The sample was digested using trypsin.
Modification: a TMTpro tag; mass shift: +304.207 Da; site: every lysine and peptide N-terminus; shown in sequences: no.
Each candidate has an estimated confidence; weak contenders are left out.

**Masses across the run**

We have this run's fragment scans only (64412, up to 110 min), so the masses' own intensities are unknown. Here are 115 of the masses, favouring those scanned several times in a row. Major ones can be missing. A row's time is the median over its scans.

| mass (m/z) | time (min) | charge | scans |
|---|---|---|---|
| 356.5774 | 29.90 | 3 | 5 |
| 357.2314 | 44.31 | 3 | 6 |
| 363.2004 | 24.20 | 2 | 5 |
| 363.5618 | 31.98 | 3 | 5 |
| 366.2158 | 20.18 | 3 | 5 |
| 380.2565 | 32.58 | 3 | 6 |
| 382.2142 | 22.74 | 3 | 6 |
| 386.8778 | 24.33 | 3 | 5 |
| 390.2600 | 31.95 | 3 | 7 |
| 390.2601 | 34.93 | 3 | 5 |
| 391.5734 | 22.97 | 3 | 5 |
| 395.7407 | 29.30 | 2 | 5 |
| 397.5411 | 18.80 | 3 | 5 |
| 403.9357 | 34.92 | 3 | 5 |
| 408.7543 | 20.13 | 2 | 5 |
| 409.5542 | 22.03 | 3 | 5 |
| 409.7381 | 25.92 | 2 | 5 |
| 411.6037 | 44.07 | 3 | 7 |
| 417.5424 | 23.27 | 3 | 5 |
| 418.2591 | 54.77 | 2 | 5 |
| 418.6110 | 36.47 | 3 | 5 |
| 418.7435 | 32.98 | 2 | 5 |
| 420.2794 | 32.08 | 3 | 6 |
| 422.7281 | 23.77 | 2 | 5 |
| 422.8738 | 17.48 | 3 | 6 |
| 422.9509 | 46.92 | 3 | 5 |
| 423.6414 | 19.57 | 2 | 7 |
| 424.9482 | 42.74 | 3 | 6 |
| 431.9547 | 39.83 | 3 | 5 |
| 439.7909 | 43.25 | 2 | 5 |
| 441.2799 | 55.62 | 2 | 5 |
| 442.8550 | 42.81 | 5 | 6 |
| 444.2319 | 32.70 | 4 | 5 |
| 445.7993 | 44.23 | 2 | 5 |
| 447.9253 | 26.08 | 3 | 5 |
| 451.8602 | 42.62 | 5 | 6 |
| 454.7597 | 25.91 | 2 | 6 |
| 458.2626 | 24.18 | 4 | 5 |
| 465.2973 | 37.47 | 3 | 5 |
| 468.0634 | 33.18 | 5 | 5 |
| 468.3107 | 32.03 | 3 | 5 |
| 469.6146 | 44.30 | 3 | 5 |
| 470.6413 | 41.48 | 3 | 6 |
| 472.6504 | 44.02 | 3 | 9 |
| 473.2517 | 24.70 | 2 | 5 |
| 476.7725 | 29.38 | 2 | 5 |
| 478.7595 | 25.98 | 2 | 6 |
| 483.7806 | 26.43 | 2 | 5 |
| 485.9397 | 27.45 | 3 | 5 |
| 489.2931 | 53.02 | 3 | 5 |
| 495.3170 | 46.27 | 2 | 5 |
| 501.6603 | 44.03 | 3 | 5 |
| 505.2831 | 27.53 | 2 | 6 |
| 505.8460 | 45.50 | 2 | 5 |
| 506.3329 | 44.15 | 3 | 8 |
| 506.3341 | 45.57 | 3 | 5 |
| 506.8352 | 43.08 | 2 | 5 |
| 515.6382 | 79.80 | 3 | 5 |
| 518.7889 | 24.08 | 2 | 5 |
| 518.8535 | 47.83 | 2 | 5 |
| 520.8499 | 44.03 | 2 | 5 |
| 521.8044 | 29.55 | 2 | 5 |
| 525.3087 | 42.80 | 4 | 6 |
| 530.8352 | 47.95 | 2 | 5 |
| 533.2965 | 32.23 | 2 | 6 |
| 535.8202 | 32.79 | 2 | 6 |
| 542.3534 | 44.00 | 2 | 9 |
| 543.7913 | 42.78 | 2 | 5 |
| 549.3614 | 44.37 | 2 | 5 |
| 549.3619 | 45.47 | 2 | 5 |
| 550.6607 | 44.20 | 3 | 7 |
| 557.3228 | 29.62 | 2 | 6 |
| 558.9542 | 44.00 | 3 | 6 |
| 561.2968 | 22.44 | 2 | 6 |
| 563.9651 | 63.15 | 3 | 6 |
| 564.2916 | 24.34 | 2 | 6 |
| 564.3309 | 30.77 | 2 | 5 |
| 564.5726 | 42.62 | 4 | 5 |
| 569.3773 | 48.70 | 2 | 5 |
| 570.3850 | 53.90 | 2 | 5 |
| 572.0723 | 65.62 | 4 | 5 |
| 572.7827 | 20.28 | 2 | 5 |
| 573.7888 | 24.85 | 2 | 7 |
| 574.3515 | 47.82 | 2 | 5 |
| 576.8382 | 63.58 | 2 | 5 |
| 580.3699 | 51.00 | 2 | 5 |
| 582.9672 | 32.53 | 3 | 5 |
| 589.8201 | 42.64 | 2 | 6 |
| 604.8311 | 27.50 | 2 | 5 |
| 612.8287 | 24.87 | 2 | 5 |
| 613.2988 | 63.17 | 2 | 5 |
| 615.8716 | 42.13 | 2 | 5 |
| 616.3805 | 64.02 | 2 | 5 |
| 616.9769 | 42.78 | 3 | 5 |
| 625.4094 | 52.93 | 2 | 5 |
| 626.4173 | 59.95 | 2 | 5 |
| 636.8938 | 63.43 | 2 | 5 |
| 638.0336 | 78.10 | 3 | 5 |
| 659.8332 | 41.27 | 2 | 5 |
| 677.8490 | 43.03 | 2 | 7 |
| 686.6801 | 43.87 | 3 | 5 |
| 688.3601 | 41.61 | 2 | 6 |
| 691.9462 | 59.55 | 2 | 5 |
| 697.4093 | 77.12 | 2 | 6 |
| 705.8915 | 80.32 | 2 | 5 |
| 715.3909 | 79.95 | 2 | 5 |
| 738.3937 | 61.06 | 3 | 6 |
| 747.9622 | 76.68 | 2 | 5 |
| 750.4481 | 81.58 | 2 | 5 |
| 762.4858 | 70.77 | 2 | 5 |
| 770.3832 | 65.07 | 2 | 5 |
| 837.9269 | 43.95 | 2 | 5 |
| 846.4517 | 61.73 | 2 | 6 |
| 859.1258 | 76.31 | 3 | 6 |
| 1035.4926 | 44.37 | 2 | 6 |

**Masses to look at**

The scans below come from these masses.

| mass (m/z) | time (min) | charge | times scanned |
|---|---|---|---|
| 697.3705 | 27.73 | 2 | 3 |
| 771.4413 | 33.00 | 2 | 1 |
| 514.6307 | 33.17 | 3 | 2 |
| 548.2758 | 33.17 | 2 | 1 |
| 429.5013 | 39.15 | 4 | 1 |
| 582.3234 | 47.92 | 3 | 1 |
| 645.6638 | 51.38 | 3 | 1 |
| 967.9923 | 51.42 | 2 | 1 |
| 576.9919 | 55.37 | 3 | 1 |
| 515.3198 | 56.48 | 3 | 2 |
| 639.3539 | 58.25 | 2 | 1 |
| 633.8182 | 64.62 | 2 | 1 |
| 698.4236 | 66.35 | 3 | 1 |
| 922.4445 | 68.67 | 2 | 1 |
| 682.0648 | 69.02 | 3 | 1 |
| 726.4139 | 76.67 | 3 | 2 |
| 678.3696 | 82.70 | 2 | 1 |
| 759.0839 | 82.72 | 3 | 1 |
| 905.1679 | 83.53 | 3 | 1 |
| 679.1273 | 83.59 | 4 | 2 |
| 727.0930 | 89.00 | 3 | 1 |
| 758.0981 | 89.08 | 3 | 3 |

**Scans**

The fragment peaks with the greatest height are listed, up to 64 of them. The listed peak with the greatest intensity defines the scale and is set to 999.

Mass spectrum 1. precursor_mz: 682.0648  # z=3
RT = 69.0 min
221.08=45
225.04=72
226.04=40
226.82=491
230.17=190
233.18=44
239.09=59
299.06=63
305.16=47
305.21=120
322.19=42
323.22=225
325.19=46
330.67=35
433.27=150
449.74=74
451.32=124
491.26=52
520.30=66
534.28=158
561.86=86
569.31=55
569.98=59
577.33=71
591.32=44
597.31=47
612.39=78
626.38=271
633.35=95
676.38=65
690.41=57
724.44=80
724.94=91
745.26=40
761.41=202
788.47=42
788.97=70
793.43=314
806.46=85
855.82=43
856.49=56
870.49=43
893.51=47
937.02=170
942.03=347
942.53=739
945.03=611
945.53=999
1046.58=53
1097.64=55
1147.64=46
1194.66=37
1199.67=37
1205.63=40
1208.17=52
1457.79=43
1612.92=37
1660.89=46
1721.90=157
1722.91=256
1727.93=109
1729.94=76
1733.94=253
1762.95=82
ID: QSGIKEPVQFFR (high)
Explained peaks: [(322.19, "y2"), (597.31, "y4"), (793.43, "y6"), (806.46, "y11^2+"), (433.27, "b1"), (520.30, "b2"), (577.33, "b3"), (690.41, "b4"), (561.86, "b5^2+"), (626.38, "b6^2+"), (724.44, "b8^2+"), (788.47, "b9^2+"), (305.16, "y2-NH3"), (676.38, "precursor-NH3^3+"), (305.21, "whole tag"), (724.94, "b8^2+ 13C"), (788.97, "b9^2+ 13C")]

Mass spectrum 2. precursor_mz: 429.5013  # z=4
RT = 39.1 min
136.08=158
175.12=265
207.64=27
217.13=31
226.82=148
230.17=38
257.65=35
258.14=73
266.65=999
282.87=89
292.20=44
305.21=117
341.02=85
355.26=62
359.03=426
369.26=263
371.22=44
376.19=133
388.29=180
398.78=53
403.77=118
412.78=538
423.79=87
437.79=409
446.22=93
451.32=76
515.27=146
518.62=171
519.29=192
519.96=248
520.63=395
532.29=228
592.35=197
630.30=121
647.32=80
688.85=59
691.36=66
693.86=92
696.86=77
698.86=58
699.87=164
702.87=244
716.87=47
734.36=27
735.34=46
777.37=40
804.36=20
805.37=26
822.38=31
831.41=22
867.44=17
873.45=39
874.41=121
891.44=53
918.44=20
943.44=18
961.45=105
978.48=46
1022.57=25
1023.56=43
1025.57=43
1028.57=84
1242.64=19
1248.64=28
ID: KSPFDSGGRR (high)
Explained peaks: [(175.12, "y1"), (532.29, "y5"), (266.65, "y5^2+"), (647.32, "y6"), (891.44, "y8"), (446.22, "y8^2+"), (978.48, "y9"), (369.26, "b1^2+"), (412.78, "b2^2+"), (592.35, "b5^2+"), (371.22, "y3-NH3"), (515.27, "y5-NH3"), (257.65, "y5-H2O^2+"), (258.14, "y5-NH3^2+"), (630.30, "y6-NH3"), (777.37, "y7-NH3"), (874.41, "y8-NH3"), (961.45, "y9-NH3"), (403.77, "b2-H2O^2+"), (305.21, "whole tag")]

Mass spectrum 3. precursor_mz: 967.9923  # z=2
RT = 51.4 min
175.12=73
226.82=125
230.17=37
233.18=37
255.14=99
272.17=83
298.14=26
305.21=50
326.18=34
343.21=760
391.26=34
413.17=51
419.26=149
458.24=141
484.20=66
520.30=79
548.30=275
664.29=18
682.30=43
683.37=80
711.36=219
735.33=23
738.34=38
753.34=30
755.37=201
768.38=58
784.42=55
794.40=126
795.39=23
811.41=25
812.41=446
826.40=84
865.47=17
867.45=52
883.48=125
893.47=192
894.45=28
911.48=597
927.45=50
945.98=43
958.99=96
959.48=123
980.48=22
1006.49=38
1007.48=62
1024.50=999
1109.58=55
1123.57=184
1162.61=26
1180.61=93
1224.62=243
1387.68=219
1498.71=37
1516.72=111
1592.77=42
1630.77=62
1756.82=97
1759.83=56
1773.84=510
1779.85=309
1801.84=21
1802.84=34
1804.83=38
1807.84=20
ID: NEYTVPTAPAEDAPR (high)
Explained peaks: [(175.12, "y1"), (272.17, "y2"), (343.21, "y3"), (458.24, "y4"), (755.37, "y7"), (826.40, "y8"), (927.45, "y9"), (1024.50, "y10"), (1123.57, "y11"), (1224.62, "y12"), (1387.68, "y13"), (1516.72, "y14"), (419.26, "b1"), (548.30, "b2"), (711.36, "b3"), (812.41, "b4"), (911.48, "b5"), (1109.58, "b7"), (1180.61, "b8"), (1592.77, "b12"), (255.14, "y2-NH3"), (326.18, "y3-NH3"), (738.34, "y7-NH3"), (1006.49, "y10-H2O"), (1007.48, "y10-NH3"), (1498.71, "y14-H2O"), (794.40, "b4-H2O"), (795.39, "b4-NH3"), (893.47, "b5-H2O"), (894.45, "b5-NH3"), (1162.61, "b8-H2O"), (391.26, "a1"), (520.30, "a2"), (683.37, "a3"), (784.42, "a4"), (883.48, "a5"), (958.99, "precursor-H2O^2+"), (959.48, "precursor-NH3^2+"), (298.14, "internal PAE"), (413.17, "internal PAED"), (484.20, "internal PAEDA"), (305.21, "whole tag")]

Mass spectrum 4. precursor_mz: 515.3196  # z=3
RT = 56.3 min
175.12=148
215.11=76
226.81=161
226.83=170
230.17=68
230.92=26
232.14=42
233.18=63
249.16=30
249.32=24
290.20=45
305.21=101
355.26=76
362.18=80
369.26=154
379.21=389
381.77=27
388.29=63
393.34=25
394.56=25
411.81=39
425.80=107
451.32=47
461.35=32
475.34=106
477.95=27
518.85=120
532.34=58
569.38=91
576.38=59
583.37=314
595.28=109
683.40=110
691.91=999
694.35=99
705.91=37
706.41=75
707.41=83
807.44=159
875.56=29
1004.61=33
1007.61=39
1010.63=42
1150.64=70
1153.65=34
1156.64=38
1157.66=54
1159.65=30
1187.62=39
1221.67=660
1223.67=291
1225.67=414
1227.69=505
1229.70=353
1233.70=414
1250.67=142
ID: KIVSEFGR (high)
Explained peaks: [(175.12, "y1"), (232.14, "y2"), (379.21, "y3"), (595.28, "y5"), (694.35, "y6"), (807.44, "y7"), (369.26, "b1^2+"), (425.80, "b2^2+"), (475.34, "b3^2+"), (518.85, "b4^2+"), (583.37, "b5^2+"), (215.11, "y2-NH3"), (362.18, "y3-NH3"), (305.21, "whole tag")]

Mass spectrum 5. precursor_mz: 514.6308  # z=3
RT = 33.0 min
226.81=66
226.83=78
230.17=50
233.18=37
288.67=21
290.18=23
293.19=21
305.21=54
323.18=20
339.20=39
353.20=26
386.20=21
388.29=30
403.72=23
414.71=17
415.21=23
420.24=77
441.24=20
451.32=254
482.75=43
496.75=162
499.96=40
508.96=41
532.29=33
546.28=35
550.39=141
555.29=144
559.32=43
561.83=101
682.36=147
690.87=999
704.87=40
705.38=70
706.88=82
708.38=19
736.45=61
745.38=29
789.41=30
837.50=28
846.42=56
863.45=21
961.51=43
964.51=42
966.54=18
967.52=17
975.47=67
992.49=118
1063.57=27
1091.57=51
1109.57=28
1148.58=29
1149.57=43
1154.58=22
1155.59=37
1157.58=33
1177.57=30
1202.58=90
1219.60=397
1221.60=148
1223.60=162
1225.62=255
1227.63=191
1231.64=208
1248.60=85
ID: DRETGEVK (high)
Explained peaks: [(451.32, "y1"), (550.39, "y2"), (736.45, "y4"), (837.50, "y5"), (966.54, "y6"), (561.83, "y7^2+"), (420.24, "b1"), (288.67, "b2^2+"), (353.20, "b3^2+"), (403.72, "b4^2+"), (863.45, "b5"), (992.49, "b6"), (496.75, "b6^2+"), (1091.57, "b7"), (546.28, "b7^2+"), (559.32, "b2-NH3"), (789.41, "b4-NH3"), (846.42, "b5-NH3"), (975.47, "b6-NH3"), (964.51, "a6"), (1063.57, "a7"), (305.21, "whole tag")]

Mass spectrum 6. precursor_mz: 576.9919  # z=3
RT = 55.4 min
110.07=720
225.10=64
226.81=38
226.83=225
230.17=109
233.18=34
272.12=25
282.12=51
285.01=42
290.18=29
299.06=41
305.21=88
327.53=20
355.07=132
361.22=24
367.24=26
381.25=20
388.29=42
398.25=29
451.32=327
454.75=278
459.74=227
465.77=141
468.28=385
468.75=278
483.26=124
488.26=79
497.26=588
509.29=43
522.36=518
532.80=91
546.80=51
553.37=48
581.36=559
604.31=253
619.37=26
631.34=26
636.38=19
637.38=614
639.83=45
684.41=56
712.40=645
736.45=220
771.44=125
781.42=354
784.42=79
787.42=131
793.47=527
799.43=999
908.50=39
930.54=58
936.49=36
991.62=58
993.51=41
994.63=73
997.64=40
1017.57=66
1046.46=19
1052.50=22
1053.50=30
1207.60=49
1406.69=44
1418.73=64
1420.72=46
ID: YLMSHGVDAK (high)
Explained peaks: [(451.32, "y1"), (522.36, "y2"), (637.38, "y3"), (736.45, "y4"), (793.47, "y5"), (930.54, "y6"), (465.77, "y6^2+"), (1017.57, "y7"), (509.29, "y7^2+"), (631.34, "y9^2+"), (468.28, "b1"), (581.36, "b2"), (712.40, "b3"), (799.43, "b4"), (936.49, "b5"), (468.75, "b5^2+"), (993.51, "b6"), (497.26, "b6^2+"), (546.80, "b7^2+"), (1207.60, "b8"), (604.31, "b8^2+"), (639.83, "b9^2+"), (619.37, "y3-H2O"), (781.42, "b4-H2O"), (459.74, "b5-H2O^2+"), (488.26, "b6-H2O^2+"), (553.37, "a2"), (684.41, "a3"), (771.44, "a4"), (908.50, "a5"), (225.10, "internal SH"), (272.12, "internal GVD"), (282.12, "internal SHG"), (110.07, "immonium H"), (305.21, "whole tag")]

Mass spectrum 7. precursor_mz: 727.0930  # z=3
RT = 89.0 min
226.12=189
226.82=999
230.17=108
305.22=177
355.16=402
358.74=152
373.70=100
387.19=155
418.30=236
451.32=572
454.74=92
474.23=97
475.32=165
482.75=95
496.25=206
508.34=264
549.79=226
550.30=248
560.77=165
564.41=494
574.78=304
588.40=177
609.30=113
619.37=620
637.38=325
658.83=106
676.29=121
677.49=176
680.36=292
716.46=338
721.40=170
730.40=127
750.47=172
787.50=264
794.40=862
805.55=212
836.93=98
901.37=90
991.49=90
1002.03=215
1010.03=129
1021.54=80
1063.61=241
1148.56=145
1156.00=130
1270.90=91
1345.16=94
ID: M[+15.9949]EVNPQELIQILK (high)
Explained peaks: [(451.32, "y1"), (564.41, "y2"), (677.49, "y3"), (805.55, "y4"), (750.47, "y10^2+"), (680.36, "b3"), (794.40, "b4"), (1148.56, "b7"), (730.40, "b4-CH4SO"), (355.16, "internal PQE"), (305.22, "whole tag")]

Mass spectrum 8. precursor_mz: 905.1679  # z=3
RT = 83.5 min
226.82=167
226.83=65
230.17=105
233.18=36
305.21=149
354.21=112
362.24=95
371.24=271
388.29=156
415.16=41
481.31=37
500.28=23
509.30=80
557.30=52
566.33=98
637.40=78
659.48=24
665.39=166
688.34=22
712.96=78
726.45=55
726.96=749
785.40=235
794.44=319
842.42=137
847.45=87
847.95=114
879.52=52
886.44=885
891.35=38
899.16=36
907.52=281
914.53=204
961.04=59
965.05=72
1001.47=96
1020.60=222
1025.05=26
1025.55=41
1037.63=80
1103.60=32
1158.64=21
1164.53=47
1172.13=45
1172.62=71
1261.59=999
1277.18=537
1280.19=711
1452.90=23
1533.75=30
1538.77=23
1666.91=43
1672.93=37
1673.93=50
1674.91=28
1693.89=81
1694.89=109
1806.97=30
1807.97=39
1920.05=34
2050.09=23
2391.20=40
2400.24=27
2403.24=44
ID: GFGVELLKPYDTPMGEPVR (high)
Explained peaks: [(371.24, "y3"), (500.28, "y4"), (557.30, "y5"), (688.34, "y6"), (785.40, "y7"), (886.44, "y8"), (1001.47, "y9"), (1164.53, "y10"), (1261.59, "y11"), (1693.89, "y12"), (847.45, "y12^2+"), (1806.97, "y13"), (1920.05, "y14"), (1025.05, "y15^2+"), (362.24, "b1"), (509.30, "b2"), (566.33, "b3"), (665.39, "b4"), (794.44, "b5"), (907.52, "b6"), (1020.60, "b7"), (1452.90, "b8"), (726.96, "b8^2+"), (914.53, "b11^2+"), (965.05, "b12^2+"), (1172.13, "b16^2+"), (354.21, "y3-NH3"), (481.31, "a2"), (637.40, "a4"), (879.52, "a6"), (899.16, "precursor-H2O^3+"), (415.16, "internal PMGE"), (659.48, "internal LLK"), (305.21, "whole tag"), (847.95, "y12^2+ 13C"), (1025.55, "y15^2+ 13C"), (1694.89, "y12 13C"), (1807.97, "y13 13C")]

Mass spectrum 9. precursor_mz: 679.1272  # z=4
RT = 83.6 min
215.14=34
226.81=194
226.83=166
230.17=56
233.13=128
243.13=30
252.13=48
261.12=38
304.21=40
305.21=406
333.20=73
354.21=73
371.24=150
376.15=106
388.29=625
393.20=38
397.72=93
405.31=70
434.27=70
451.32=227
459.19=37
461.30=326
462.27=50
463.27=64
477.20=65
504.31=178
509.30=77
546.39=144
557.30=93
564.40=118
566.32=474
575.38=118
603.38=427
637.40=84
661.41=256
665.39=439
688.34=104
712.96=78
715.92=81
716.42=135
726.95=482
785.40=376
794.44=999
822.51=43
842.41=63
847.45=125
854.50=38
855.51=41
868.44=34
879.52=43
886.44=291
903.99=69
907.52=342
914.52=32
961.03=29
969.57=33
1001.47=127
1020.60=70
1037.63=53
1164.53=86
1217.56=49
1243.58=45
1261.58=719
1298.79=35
Same neutral mass as scan 8, at another charge and at about the same time. Shared peaks include scan 8's y5, y6, y7, y8, y9, y10, y11 and y12^2+.
ID: GFGVELLKPYDTPMGEPVR (high)
Explained peaks: [(371.24, "y3"), (557.30, "y5"), (688.34, "y6"), (785.40, "y7"), (393.20, "y7^2+"), (886.44, "y8"), (1001.47, "y9"), (1164.53, "y10"), (1261.58, "y11"), (847.45, "y12^2+"), (903.99, "y13^2+"), (509.30, "b2"), (566.32, "b3"), (665.39, "b4"), (794.44, "b5"), (907.52, "b6"), (1020.60, "b7"), (726.95, "b8^2+"), (914.52, "b11^2+"), (354.21, "y3-NH3"), (1243.58, "y11-H2O"), (637.40, "a4"), (879.52, "a6"), (215.14, "internal EL-CO"), (233.13, "internal PY-CO"), (243.13, "internal EL"), (261.12, "internal PY"), (376.15, "internal PYD"), (477.20, "internal PYDT"), (546.39, "internal LK"), (305.21, "whole tag")]

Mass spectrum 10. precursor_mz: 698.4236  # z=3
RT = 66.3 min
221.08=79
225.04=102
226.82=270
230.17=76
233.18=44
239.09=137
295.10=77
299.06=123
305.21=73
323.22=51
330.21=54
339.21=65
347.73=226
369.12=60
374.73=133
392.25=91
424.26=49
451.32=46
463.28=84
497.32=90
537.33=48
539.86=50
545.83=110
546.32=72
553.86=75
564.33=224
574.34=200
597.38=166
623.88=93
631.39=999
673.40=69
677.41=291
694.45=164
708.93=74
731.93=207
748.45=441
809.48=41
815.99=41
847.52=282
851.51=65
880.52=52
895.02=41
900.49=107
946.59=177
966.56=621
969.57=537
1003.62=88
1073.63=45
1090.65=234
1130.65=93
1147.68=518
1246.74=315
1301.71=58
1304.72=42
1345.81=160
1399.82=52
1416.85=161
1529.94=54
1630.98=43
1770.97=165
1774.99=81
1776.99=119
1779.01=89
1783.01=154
ID: SATIAVVGPLADSKR (high)
Explained peaks: [(694.45, "y3"), (347.73, "y3^2+"), (809.48, "y4"), (880.52, "y5"), (1090.65, "y7"), (545.83, "y7^2+"), (1147.68, "y8"), (574.34, "y8^2+"), (1246.74, "y9"), (623.88, "y9^2+"), (1345.81, "y10"), (673.40, "y10^2+"), (1416.85, "y11"), (708.93, "y11^2+"), (1529.94, "y12"), (1630.98, "y13"), (815.99, "y13^2+"), (851.51, "y14^2+"), (392.25, "b1"), (463.28, "b2"), (564.33, "b3"), (677.41, "b4"), (748.45, "b5"), (847.52, "b6"), (946.59, "b7"), (1003.62, "b8"), (1399.82, "b12"), (1073.63, "y7-NH3"), (1130.65, "y8-NH3"), (546.32, "b3-H2O"), (305.21, "whole tag")]

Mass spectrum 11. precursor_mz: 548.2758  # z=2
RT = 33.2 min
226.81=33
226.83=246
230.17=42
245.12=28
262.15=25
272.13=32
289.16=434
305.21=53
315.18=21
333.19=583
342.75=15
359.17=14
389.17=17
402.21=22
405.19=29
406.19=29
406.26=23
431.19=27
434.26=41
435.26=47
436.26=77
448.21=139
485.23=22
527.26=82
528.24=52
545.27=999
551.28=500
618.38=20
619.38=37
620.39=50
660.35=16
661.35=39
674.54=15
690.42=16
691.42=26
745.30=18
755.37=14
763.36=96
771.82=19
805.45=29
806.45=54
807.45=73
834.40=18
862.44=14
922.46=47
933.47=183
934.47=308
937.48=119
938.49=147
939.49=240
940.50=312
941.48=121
ID: MDPN[+0.9840]ASR (high)
Explained peaks: [(262.15, "y2"), (333.19, "y3"), (448.21, "y4"), (545.27, "y5"), (436.26, "b1"), (551.28, "b2"), (763.36, "b4"), (834.40, "b5"), (245.12, "y2-NH3"), (315.18, "y3-H2O"), (431.19, "y4-NH3"), (527.26, "y5-H2O"), (528.24, "y5-NH3"), (305.21, "whole tag")]

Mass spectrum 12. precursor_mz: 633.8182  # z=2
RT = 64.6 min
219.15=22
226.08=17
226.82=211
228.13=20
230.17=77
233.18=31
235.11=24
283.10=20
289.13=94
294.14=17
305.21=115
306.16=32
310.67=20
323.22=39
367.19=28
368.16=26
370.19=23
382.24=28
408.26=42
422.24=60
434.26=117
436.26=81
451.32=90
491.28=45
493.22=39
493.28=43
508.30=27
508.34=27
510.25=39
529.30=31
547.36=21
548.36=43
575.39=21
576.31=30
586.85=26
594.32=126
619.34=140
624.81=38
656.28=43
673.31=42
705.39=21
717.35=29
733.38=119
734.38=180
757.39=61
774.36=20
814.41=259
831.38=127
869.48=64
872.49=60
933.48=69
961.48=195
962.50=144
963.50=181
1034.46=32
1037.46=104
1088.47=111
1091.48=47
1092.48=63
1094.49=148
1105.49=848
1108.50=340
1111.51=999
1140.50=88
ID: MGTYGFMR (high)
Explained peaks: [(306.16, "y2"), (510.25, "y4"), (673.31, "y5"), (774.36, "y6"), (831.38, "y7"), (436.26, "b1"), (493.28, "b2"), (594.32, "b3"), (757.39, "b4"), (814.41, "b5"), (961.48, "b6"), (289.13, "y2-NH3"), (493.22, "y4-NH3"), (656.28, "y5-NH3"), (576.31, "b3-H2O"), (408.26, "a1"), (933.48, "a6"), (624.81, "precursor-H2O^2+"), (368.16, "internal YGF"), (305.21, "whole tag")]

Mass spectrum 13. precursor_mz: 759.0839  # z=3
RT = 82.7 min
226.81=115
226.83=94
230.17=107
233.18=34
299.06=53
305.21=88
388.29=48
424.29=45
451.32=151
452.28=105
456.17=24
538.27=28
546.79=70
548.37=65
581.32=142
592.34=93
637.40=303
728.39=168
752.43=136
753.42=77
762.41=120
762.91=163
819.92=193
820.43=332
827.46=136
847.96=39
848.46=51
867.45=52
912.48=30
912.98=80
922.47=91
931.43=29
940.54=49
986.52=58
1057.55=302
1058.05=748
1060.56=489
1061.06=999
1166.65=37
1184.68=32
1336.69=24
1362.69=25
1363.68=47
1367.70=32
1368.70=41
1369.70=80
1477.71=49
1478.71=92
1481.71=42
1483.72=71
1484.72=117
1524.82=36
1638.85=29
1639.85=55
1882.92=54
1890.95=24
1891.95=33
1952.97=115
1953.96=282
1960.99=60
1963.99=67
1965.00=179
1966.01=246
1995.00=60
ID: FEFVLSRPQDDWK (high)
Explained peaks: [(451.32, "y1"), (637.40, "y2"), (752.43, "y3"), (867.45, "y4"), (546.79, "y6^2+"), (847.96, "y11^2+"), (912.48, "y12^2+"), (452.28, "b1"), (581.32, "b2"), (728.39, "b3"), (827.46, "b4"), (940.54, "b5"), (592.34, "b7^2+"), (762.41, "b10^2+"), (1638.85, "b11"), (819.92, "b11^2+"), (538.27, "y6-NH3^2+"), (1166.65, "b7-NH3"), (424.29, "a1"), (456.17, "internal PQDD"), (305.21, "whole tag"), (762.91, "b10^2+ 13C"), (820.43, "b11^2+ 13C"), (848.46, "y11^2+ 13C"), (1639.85, "b11 13C")]

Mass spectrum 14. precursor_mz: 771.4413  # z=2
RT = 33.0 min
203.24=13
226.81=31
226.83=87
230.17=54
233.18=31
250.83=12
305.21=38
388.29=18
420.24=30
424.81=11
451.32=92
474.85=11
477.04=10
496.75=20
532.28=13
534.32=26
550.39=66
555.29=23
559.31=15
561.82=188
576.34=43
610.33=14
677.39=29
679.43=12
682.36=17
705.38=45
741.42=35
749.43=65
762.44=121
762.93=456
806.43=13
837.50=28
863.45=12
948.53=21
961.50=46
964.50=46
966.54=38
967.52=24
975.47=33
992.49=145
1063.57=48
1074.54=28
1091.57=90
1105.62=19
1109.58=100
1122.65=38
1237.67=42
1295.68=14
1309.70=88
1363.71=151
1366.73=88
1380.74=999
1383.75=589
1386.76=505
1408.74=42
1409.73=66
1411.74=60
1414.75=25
The same neutral mass as scan 5, at another charge and at about the same time. Shared peaks include scan 5's b6, b6^2+, b7, y1, y2, y5, y6 and y7^2+.
ID: DRETGEVK (high)
Explained peaks: [(451.32, "y1"), (550.39, "y2"), (679.43, "y3"), (837.50, "y5"), (966.54, "y6"), (1122.65, "y7"), (561.82, "y7^2+"), (420.24, "b1"), (576.34, "b2"), (705.38, "b3"), (806.43, "b4"), (863.45, "b5"), (992.49, "b6"), (496.75, "b6^2+"), (1091.57, "b7"), (948.53, "y6-H2O"), (1105.62, "y7-NH3"), (559.31, "b2-NH3"), (975.47, "b6-NH3"), (1074.54, "b7-NH3"), (677.39, "a3"), (964.50, "a6"), (1063.57, "a7"), (762.44, "precursor-H2O^2+"), (762.93, "precursor-NH3^2+"), (305.21, "whole tag")]

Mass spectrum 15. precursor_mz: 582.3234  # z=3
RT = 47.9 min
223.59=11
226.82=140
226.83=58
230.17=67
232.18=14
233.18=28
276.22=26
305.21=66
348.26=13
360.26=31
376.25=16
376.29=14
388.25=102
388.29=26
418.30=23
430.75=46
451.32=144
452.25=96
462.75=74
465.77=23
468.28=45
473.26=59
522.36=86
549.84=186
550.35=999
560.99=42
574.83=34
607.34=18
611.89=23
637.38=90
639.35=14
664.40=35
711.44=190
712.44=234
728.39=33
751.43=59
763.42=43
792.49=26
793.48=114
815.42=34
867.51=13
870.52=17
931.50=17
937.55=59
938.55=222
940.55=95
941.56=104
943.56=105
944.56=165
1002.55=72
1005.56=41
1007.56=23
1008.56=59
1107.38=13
Against scan 6, this peptide measures about 15.99 Da heavier. Recurring here: that scan's b1, y1, y2, y3, y5 and y6^2+. Moved by the same mass, divided by the ion's charge: that scan's b3 to 728.39, b4 to 815.42, y9^2+ to 639.35.
ID: YLM[+15.9949]SHGVDAK (fairly high)
Explained peaks: [(451.32, "y1"), (522.36, "y2"), (637.38, "y3"), (793.48, "y5"), (465.77, "y6^2+"), (639.35, "y9^2+"), (468.28, "b1"), (728.39, "b3"), (815.42, "b4"), (607.34, "y9-CH4SO^2+"), (664.40, "b3-CH4SO"), (751.43, "b4-CH4SO"), (560.99, "precursor-CH4SO^3+"), (305.21, "whole tag")]

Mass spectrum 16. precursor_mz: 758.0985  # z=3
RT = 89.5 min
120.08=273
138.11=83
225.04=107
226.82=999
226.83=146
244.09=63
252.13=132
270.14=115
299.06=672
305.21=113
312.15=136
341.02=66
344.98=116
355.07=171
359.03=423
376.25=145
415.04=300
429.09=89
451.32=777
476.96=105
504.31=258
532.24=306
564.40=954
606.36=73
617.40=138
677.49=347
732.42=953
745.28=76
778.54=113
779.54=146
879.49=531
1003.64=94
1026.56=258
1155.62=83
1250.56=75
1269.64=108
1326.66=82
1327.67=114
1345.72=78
ID: AQLDFFQN[+0.9840]GPATLLK (fairly high) or AQLDFFQ[+0.9840]NGPATLLK (very low)
Explained peaks for the leading candidate: [(451.32, "y1"), (564.40, "y2"), (677.49, "y3"), (778.54, "y4"), (1003.64, "y7"), (376.25, "b1"), (504.31, "b2"), (617.40, "b3"), (732.42, "b4"), (879.49, "b5"), (1026.56, "b6"), (1269.64, "b8"), (1326.66, "b9"), (244.09, "internal QN[+0.9840]"), (252.13, "internal PAT-H2O"), (270.14, "internal PAT"), (120.08, "immonium F"), (305.21, "whole tag"), (1327.67, "b9 13C")]

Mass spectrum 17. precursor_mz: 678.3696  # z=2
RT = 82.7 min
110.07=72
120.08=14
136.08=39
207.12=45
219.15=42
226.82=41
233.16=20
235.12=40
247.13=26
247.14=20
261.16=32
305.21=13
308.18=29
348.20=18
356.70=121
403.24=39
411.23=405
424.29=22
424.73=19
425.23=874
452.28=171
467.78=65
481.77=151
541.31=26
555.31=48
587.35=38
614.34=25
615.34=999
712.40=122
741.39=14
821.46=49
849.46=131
ID: FYPHIFVE (high)
Explained peaks: [(247.13, "y2"), (741.39, "y6"), (452.28, "b1"), (615.34, "b2"), (712.40, "b3"), (849.46, "b4"), (425.23, "b4^2+"), (481.77, "b5^2+"), (555.31, "b6^2+"), (424.29, "a1"), (587.35, "a2"), (821.46, "a4"), (207.12, "internal PH-CO"), (219.15, "internal FV-CO"), (233.16, "internal IF-CO"), (235.12, "internal PH"), (247.14, "internal FV"), (261.16, "internal IF"), (348.20, "internal PHI"), (110.07, "immonium H"), (120.08, "immonium F"), (136.08, "immonium Y"), (305.21, "whole tag")]

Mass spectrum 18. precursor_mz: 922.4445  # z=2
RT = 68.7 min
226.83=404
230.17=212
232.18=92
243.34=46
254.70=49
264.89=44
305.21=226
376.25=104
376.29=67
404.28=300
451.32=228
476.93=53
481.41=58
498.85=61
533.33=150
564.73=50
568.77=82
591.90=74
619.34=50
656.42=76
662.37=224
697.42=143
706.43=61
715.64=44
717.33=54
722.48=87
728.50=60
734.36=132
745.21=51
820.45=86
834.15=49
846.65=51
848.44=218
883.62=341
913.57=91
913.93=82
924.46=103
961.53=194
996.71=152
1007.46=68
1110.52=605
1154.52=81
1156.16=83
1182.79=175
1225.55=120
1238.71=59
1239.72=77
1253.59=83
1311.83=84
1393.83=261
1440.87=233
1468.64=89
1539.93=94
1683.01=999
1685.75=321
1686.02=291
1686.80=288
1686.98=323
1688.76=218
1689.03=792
ID: ANEN[+0.9840]GESFVAMVDR (high)
Explained peaks: [(924.46, "y8"), (1110.52, "y10"), (1225.55, "y11"), (1468.64, "y13"), (376.25, "b1"), (619.34, "b3"), (734.36, "b4"), (1007.46, "b7"), (1154.52, "b8"), (1253.59, "b9"), (717.33, "b4-NH3"), (913.93, "precursor-NH3^2+"), (305.21, "whole tag")]

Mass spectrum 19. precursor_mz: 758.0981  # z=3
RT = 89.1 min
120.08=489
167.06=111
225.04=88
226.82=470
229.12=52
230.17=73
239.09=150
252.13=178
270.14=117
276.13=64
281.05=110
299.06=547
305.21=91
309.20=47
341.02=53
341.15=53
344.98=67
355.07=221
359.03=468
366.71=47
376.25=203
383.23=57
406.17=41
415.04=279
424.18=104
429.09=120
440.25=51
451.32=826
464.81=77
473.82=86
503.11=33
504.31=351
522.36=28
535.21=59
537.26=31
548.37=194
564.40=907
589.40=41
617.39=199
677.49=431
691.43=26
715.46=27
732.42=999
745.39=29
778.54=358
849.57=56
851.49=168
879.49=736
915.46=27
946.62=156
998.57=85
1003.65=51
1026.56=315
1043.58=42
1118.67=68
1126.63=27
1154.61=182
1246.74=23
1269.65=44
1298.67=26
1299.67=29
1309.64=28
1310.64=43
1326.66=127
Same precursor as scan 16 and at about the same time. Recurring here: that scan's b5, b6, b9, y1, y2, y3, y4 and y7.
ID: AQLDFFQN[+0.9840]GPATLLK (high)
Explained peaks: [(451.32, "y1"), (564.40, "y2"), (677.49, "y3"), (778.54, "y4"), (849.57, "y5"), (946.62, "y6"), (473.82, "y6^2+"), (1003.65, "y7"), (1118.67, "y8"), (1246.74, "y9"), (376.25, "b1"), (504.31, "b2"), (617.39, "b3"), (732.42, "b4"), (879.49, "b5"), (1026.56, "b6"), (1154.61, "b7"), (1326.66, "b9"), (464.81, "y6-H2O^2+"), (1309.64, "b9-NH3"), (589.40, "a3"), (851.49, "a5"), (998.57, "a6"), (1126.63, "a7"), (1298.67, "a9"), (229.12, "internal LD"), (252.13, "internal PAT-H2O"), (270.14, "internal PAT"), (276.13, "internal FQ"), (341.15, "internal N[+0.9840]GPA"), (383.23, "internal PATL"), (120.08, "immonium F"), (305.21, "whole tag"), (1299.67, "a9 13C"), (1310.64, "b9-NH3 13C")]

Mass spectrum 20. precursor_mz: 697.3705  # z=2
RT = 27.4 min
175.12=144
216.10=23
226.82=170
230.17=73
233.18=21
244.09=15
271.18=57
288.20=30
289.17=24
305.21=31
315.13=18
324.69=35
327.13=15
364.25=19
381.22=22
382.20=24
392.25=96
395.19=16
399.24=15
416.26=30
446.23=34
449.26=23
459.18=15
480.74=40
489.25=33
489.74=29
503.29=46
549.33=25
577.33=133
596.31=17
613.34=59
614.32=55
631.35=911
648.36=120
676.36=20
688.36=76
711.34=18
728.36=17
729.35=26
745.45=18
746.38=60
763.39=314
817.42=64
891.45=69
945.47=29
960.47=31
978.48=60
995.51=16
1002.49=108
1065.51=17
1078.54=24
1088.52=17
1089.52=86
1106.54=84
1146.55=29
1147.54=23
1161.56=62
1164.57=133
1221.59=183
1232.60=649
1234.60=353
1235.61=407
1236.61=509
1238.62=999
ID: SGQADQSQIR (high)
Explained peaks: [(175.12, "y1"), (288.20, "y2"), (416.26, "y3"), (503.29, "y4"), (631.35, "y5"), (746.38, "y6"), (817.42, "y7"), (945.47, "y8"), (1002.49, "y9"), (392.25, "b1"), (449.26, "b2"), (577.33, "b3"), (648.36, "b4"), (763.39, "b5"), (891.45, "b6"), (978.48, "b7"), (1106.54, "b8"), (271.18, "y2-NH3"), (399.24, "y3-NH3"), (613.34, "y5-H2O"), (614.32, "y5-NH3"), (728.36, "y6-H2O"), (729.35, "y6-NH3"), (960.47, "b7-H2O"), (1088.52, "b8-H2O"), (364.25, "a1"), (549.33, "a3"), (1078.54, "a8"), (688.36, "precursor-H2O^2+"), (216.10, "internal QS"), (244.09, "internal DQ"), (315.13, "internal QAD"), (459.18, "internal DQSQ"), (305.21, "whole tag")]

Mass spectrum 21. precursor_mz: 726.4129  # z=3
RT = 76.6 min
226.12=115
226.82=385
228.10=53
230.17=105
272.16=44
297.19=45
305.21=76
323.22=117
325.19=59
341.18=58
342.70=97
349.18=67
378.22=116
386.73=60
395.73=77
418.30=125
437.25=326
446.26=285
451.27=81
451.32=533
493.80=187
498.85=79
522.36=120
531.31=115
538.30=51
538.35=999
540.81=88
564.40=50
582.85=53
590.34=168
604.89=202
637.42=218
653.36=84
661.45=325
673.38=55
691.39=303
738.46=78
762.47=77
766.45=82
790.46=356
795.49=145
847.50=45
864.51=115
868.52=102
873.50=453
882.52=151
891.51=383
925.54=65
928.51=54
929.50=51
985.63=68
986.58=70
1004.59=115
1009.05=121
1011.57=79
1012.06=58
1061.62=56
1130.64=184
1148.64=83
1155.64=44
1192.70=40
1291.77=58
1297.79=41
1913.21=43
ID: IGDTVTIGSFSGTVSK (high)
Explained peaks: [(451.32, "y1"), (538.35, "y2"), (637.42, "y3"), (738.46, "y4"), (795.49, "y5"), (882.52, "y6"), (418.30, "b1"), (590.34, "b3"), (691.39, "b4"), (790.46, "b5"), (891.51, "b6"), (1004.59, "b7"), (1061.62, "b8"), (1148.64, "b9"), (864.51, "y6-H2O"), (1011.57, "y7-H2O"), (673.38, "b4-H2O"), (873.50, "b6-H2O"), (986.58, "b7-H2O"), (1130.64, "b9-H2O"), (762.47, "a5"), (272.16, "internal TIG"), (305.21, "whole tag")]

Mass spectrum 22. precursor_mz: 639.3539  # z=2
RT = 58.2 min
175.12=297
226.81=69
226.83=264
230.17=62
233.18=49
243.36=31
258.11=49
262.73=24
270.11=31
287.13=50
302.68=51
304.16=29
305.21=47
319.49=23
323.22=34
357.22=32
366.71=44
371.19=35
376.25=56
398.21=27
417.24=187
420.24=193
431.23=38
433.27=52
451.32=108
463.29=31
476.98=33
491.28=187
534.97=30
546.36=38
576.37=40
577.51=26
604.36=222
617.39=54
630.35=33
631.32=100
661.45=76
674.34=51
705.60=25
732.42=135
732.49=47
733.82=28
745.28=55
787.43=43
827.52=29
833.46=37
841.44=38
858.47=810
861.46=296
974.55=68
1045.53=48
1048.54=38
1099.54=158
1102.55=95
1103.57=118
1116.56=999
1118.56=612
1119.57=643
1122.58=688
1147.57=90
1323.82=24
ID: DALQELER (high)
Explained peaks: [(175.12, "y1"), (304.16, "y2"), (417.24, "y3"), (674.34, "y5"), (787.43, "y6"), (858.47, "y7"), (420.24, "b1"), (491.28, "b2"), (604.36, "b3"), (732.42, "b4"), (861.46, "b5"), (974.55, "b6"), (287.13, "y2-NH3"), (841.44, "y7-NH3"), (463.29, "a2"), (576.37, "a3"), (833.46, "a5"), (630.35, "precursor-H2O^2+"), (371.19, "internal LQE"), (305.21, "whole tag")]

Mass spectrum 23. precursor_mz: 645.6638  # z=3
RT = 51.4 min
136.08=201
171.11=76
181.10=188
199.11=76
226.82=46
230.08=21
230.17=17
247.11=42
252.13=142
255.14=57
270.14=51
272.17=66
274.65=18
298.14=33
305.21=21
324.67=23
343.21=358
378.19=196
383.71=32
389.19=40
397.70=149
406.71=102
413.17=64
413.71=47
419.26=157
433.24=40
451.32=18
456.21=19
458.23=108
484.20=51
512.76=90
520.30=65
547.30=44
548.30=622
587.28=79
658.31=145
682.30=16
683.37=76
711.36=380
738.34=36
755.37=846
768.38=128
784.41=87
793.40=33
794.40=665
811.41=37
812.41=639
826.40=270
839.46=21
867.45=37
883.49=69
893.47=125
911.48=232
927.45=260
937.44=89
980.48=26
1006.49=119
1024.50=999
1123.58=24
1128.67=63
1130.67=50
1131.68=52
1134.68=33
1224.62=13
The same neutral mass as scan 3, at another charge and at about the same time. The peaks in common include that scan's y3, y4, y7, y8, y9, y10, y11 and y12.
ID: NEYTVPTAPAEDAPR (high)
Explained peaks: [(272.17, "y2"), (343.21, "y3"), (458.23, "y4"), (587.28, "y5"), (658.31, "y6"), (755.37, "y7"), (378.19, "y7^2+"), (826.40, "y8"), (413.71, "y8^2+"), (927.45, "y9"), (1024.50, "y10"), (512.76, "y10^2+"), (1123.58, "y11"), (1224.62, "y12"), (419.26, "b1"), (548.30, "b2"), (711.36, "b3"), (812.41, "b4"), (911.48, "b5"), (255.14, "y2-NH3"), (738.34, "y7-NH3"), (1006.49, "y10-H2O"), (794.40, "b4-H2O"), (893.47, "b5-H2O"), (520.30, "a2"), (683.37, "a3"), (784.41, "a4"), (883.49, "a5"), (171.11, "internal PT-CO"), (181.10, "internal PT-H2O"), (199.11, "internal PT"), (252.13, "internal PTA-H2O"), (270.14, "internal PTA"), (298.14, "internal PAE"), (413.17, "internal PAED"), (484.20, "internal PAEDA"), (136.08, "immonium Y"), (305.21, "whole tag")]

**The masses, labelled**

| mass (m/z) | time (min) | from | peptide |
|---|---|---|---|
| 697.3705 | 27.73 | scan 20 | SGQADQSQIR |
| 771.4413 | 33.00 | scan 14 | DRETGEVK |
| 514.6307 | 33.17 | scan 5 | DRETGEVK |
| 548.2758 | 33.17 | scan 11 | MDPN[+0.9840]ASR |
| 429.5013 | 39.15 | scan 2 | KSPFDSGGRR |
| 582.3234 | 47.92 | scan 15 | YLM[+15.9949]SHGVDAK |
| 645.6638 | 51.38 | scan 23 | NEYTVPTAPAEDAPR |
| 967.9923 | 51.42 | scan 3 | NEYTVPTAPAEDAPR |
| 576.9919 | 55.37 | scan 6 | YLMSHGVDAK |
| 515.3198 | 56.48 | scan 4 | KIVSEFGR |
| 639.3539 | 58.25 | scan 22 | DALQELER |
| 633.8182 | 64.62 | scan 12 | MGTYGFMR |
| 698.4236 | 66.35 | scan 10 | SATIAVVGPLADSKR |
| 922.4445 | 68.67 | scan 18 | ANEN[+0.9840]GESFVAMVDR |
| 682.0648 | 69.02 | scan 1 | QSGIKEPVQFFR |
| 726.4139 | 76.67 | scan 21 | IGDTVTIGSFSGTVSK |
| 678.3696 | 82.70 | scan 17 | FYPHIFVE |
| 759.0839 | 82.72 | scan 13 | FEFVLSRPQDDWK |
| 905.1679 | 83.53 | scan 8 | GFGVELLKPYDTPMGEPVR |
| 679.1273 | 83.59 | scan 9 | GFGVELLKPYDTPMGEPVR |
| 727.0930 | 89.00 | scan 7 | M[+15.9949]EVNPQELIQILK |
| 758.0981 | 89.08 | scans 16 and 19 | AQLDFFQN[+0.9840]GPATLLK |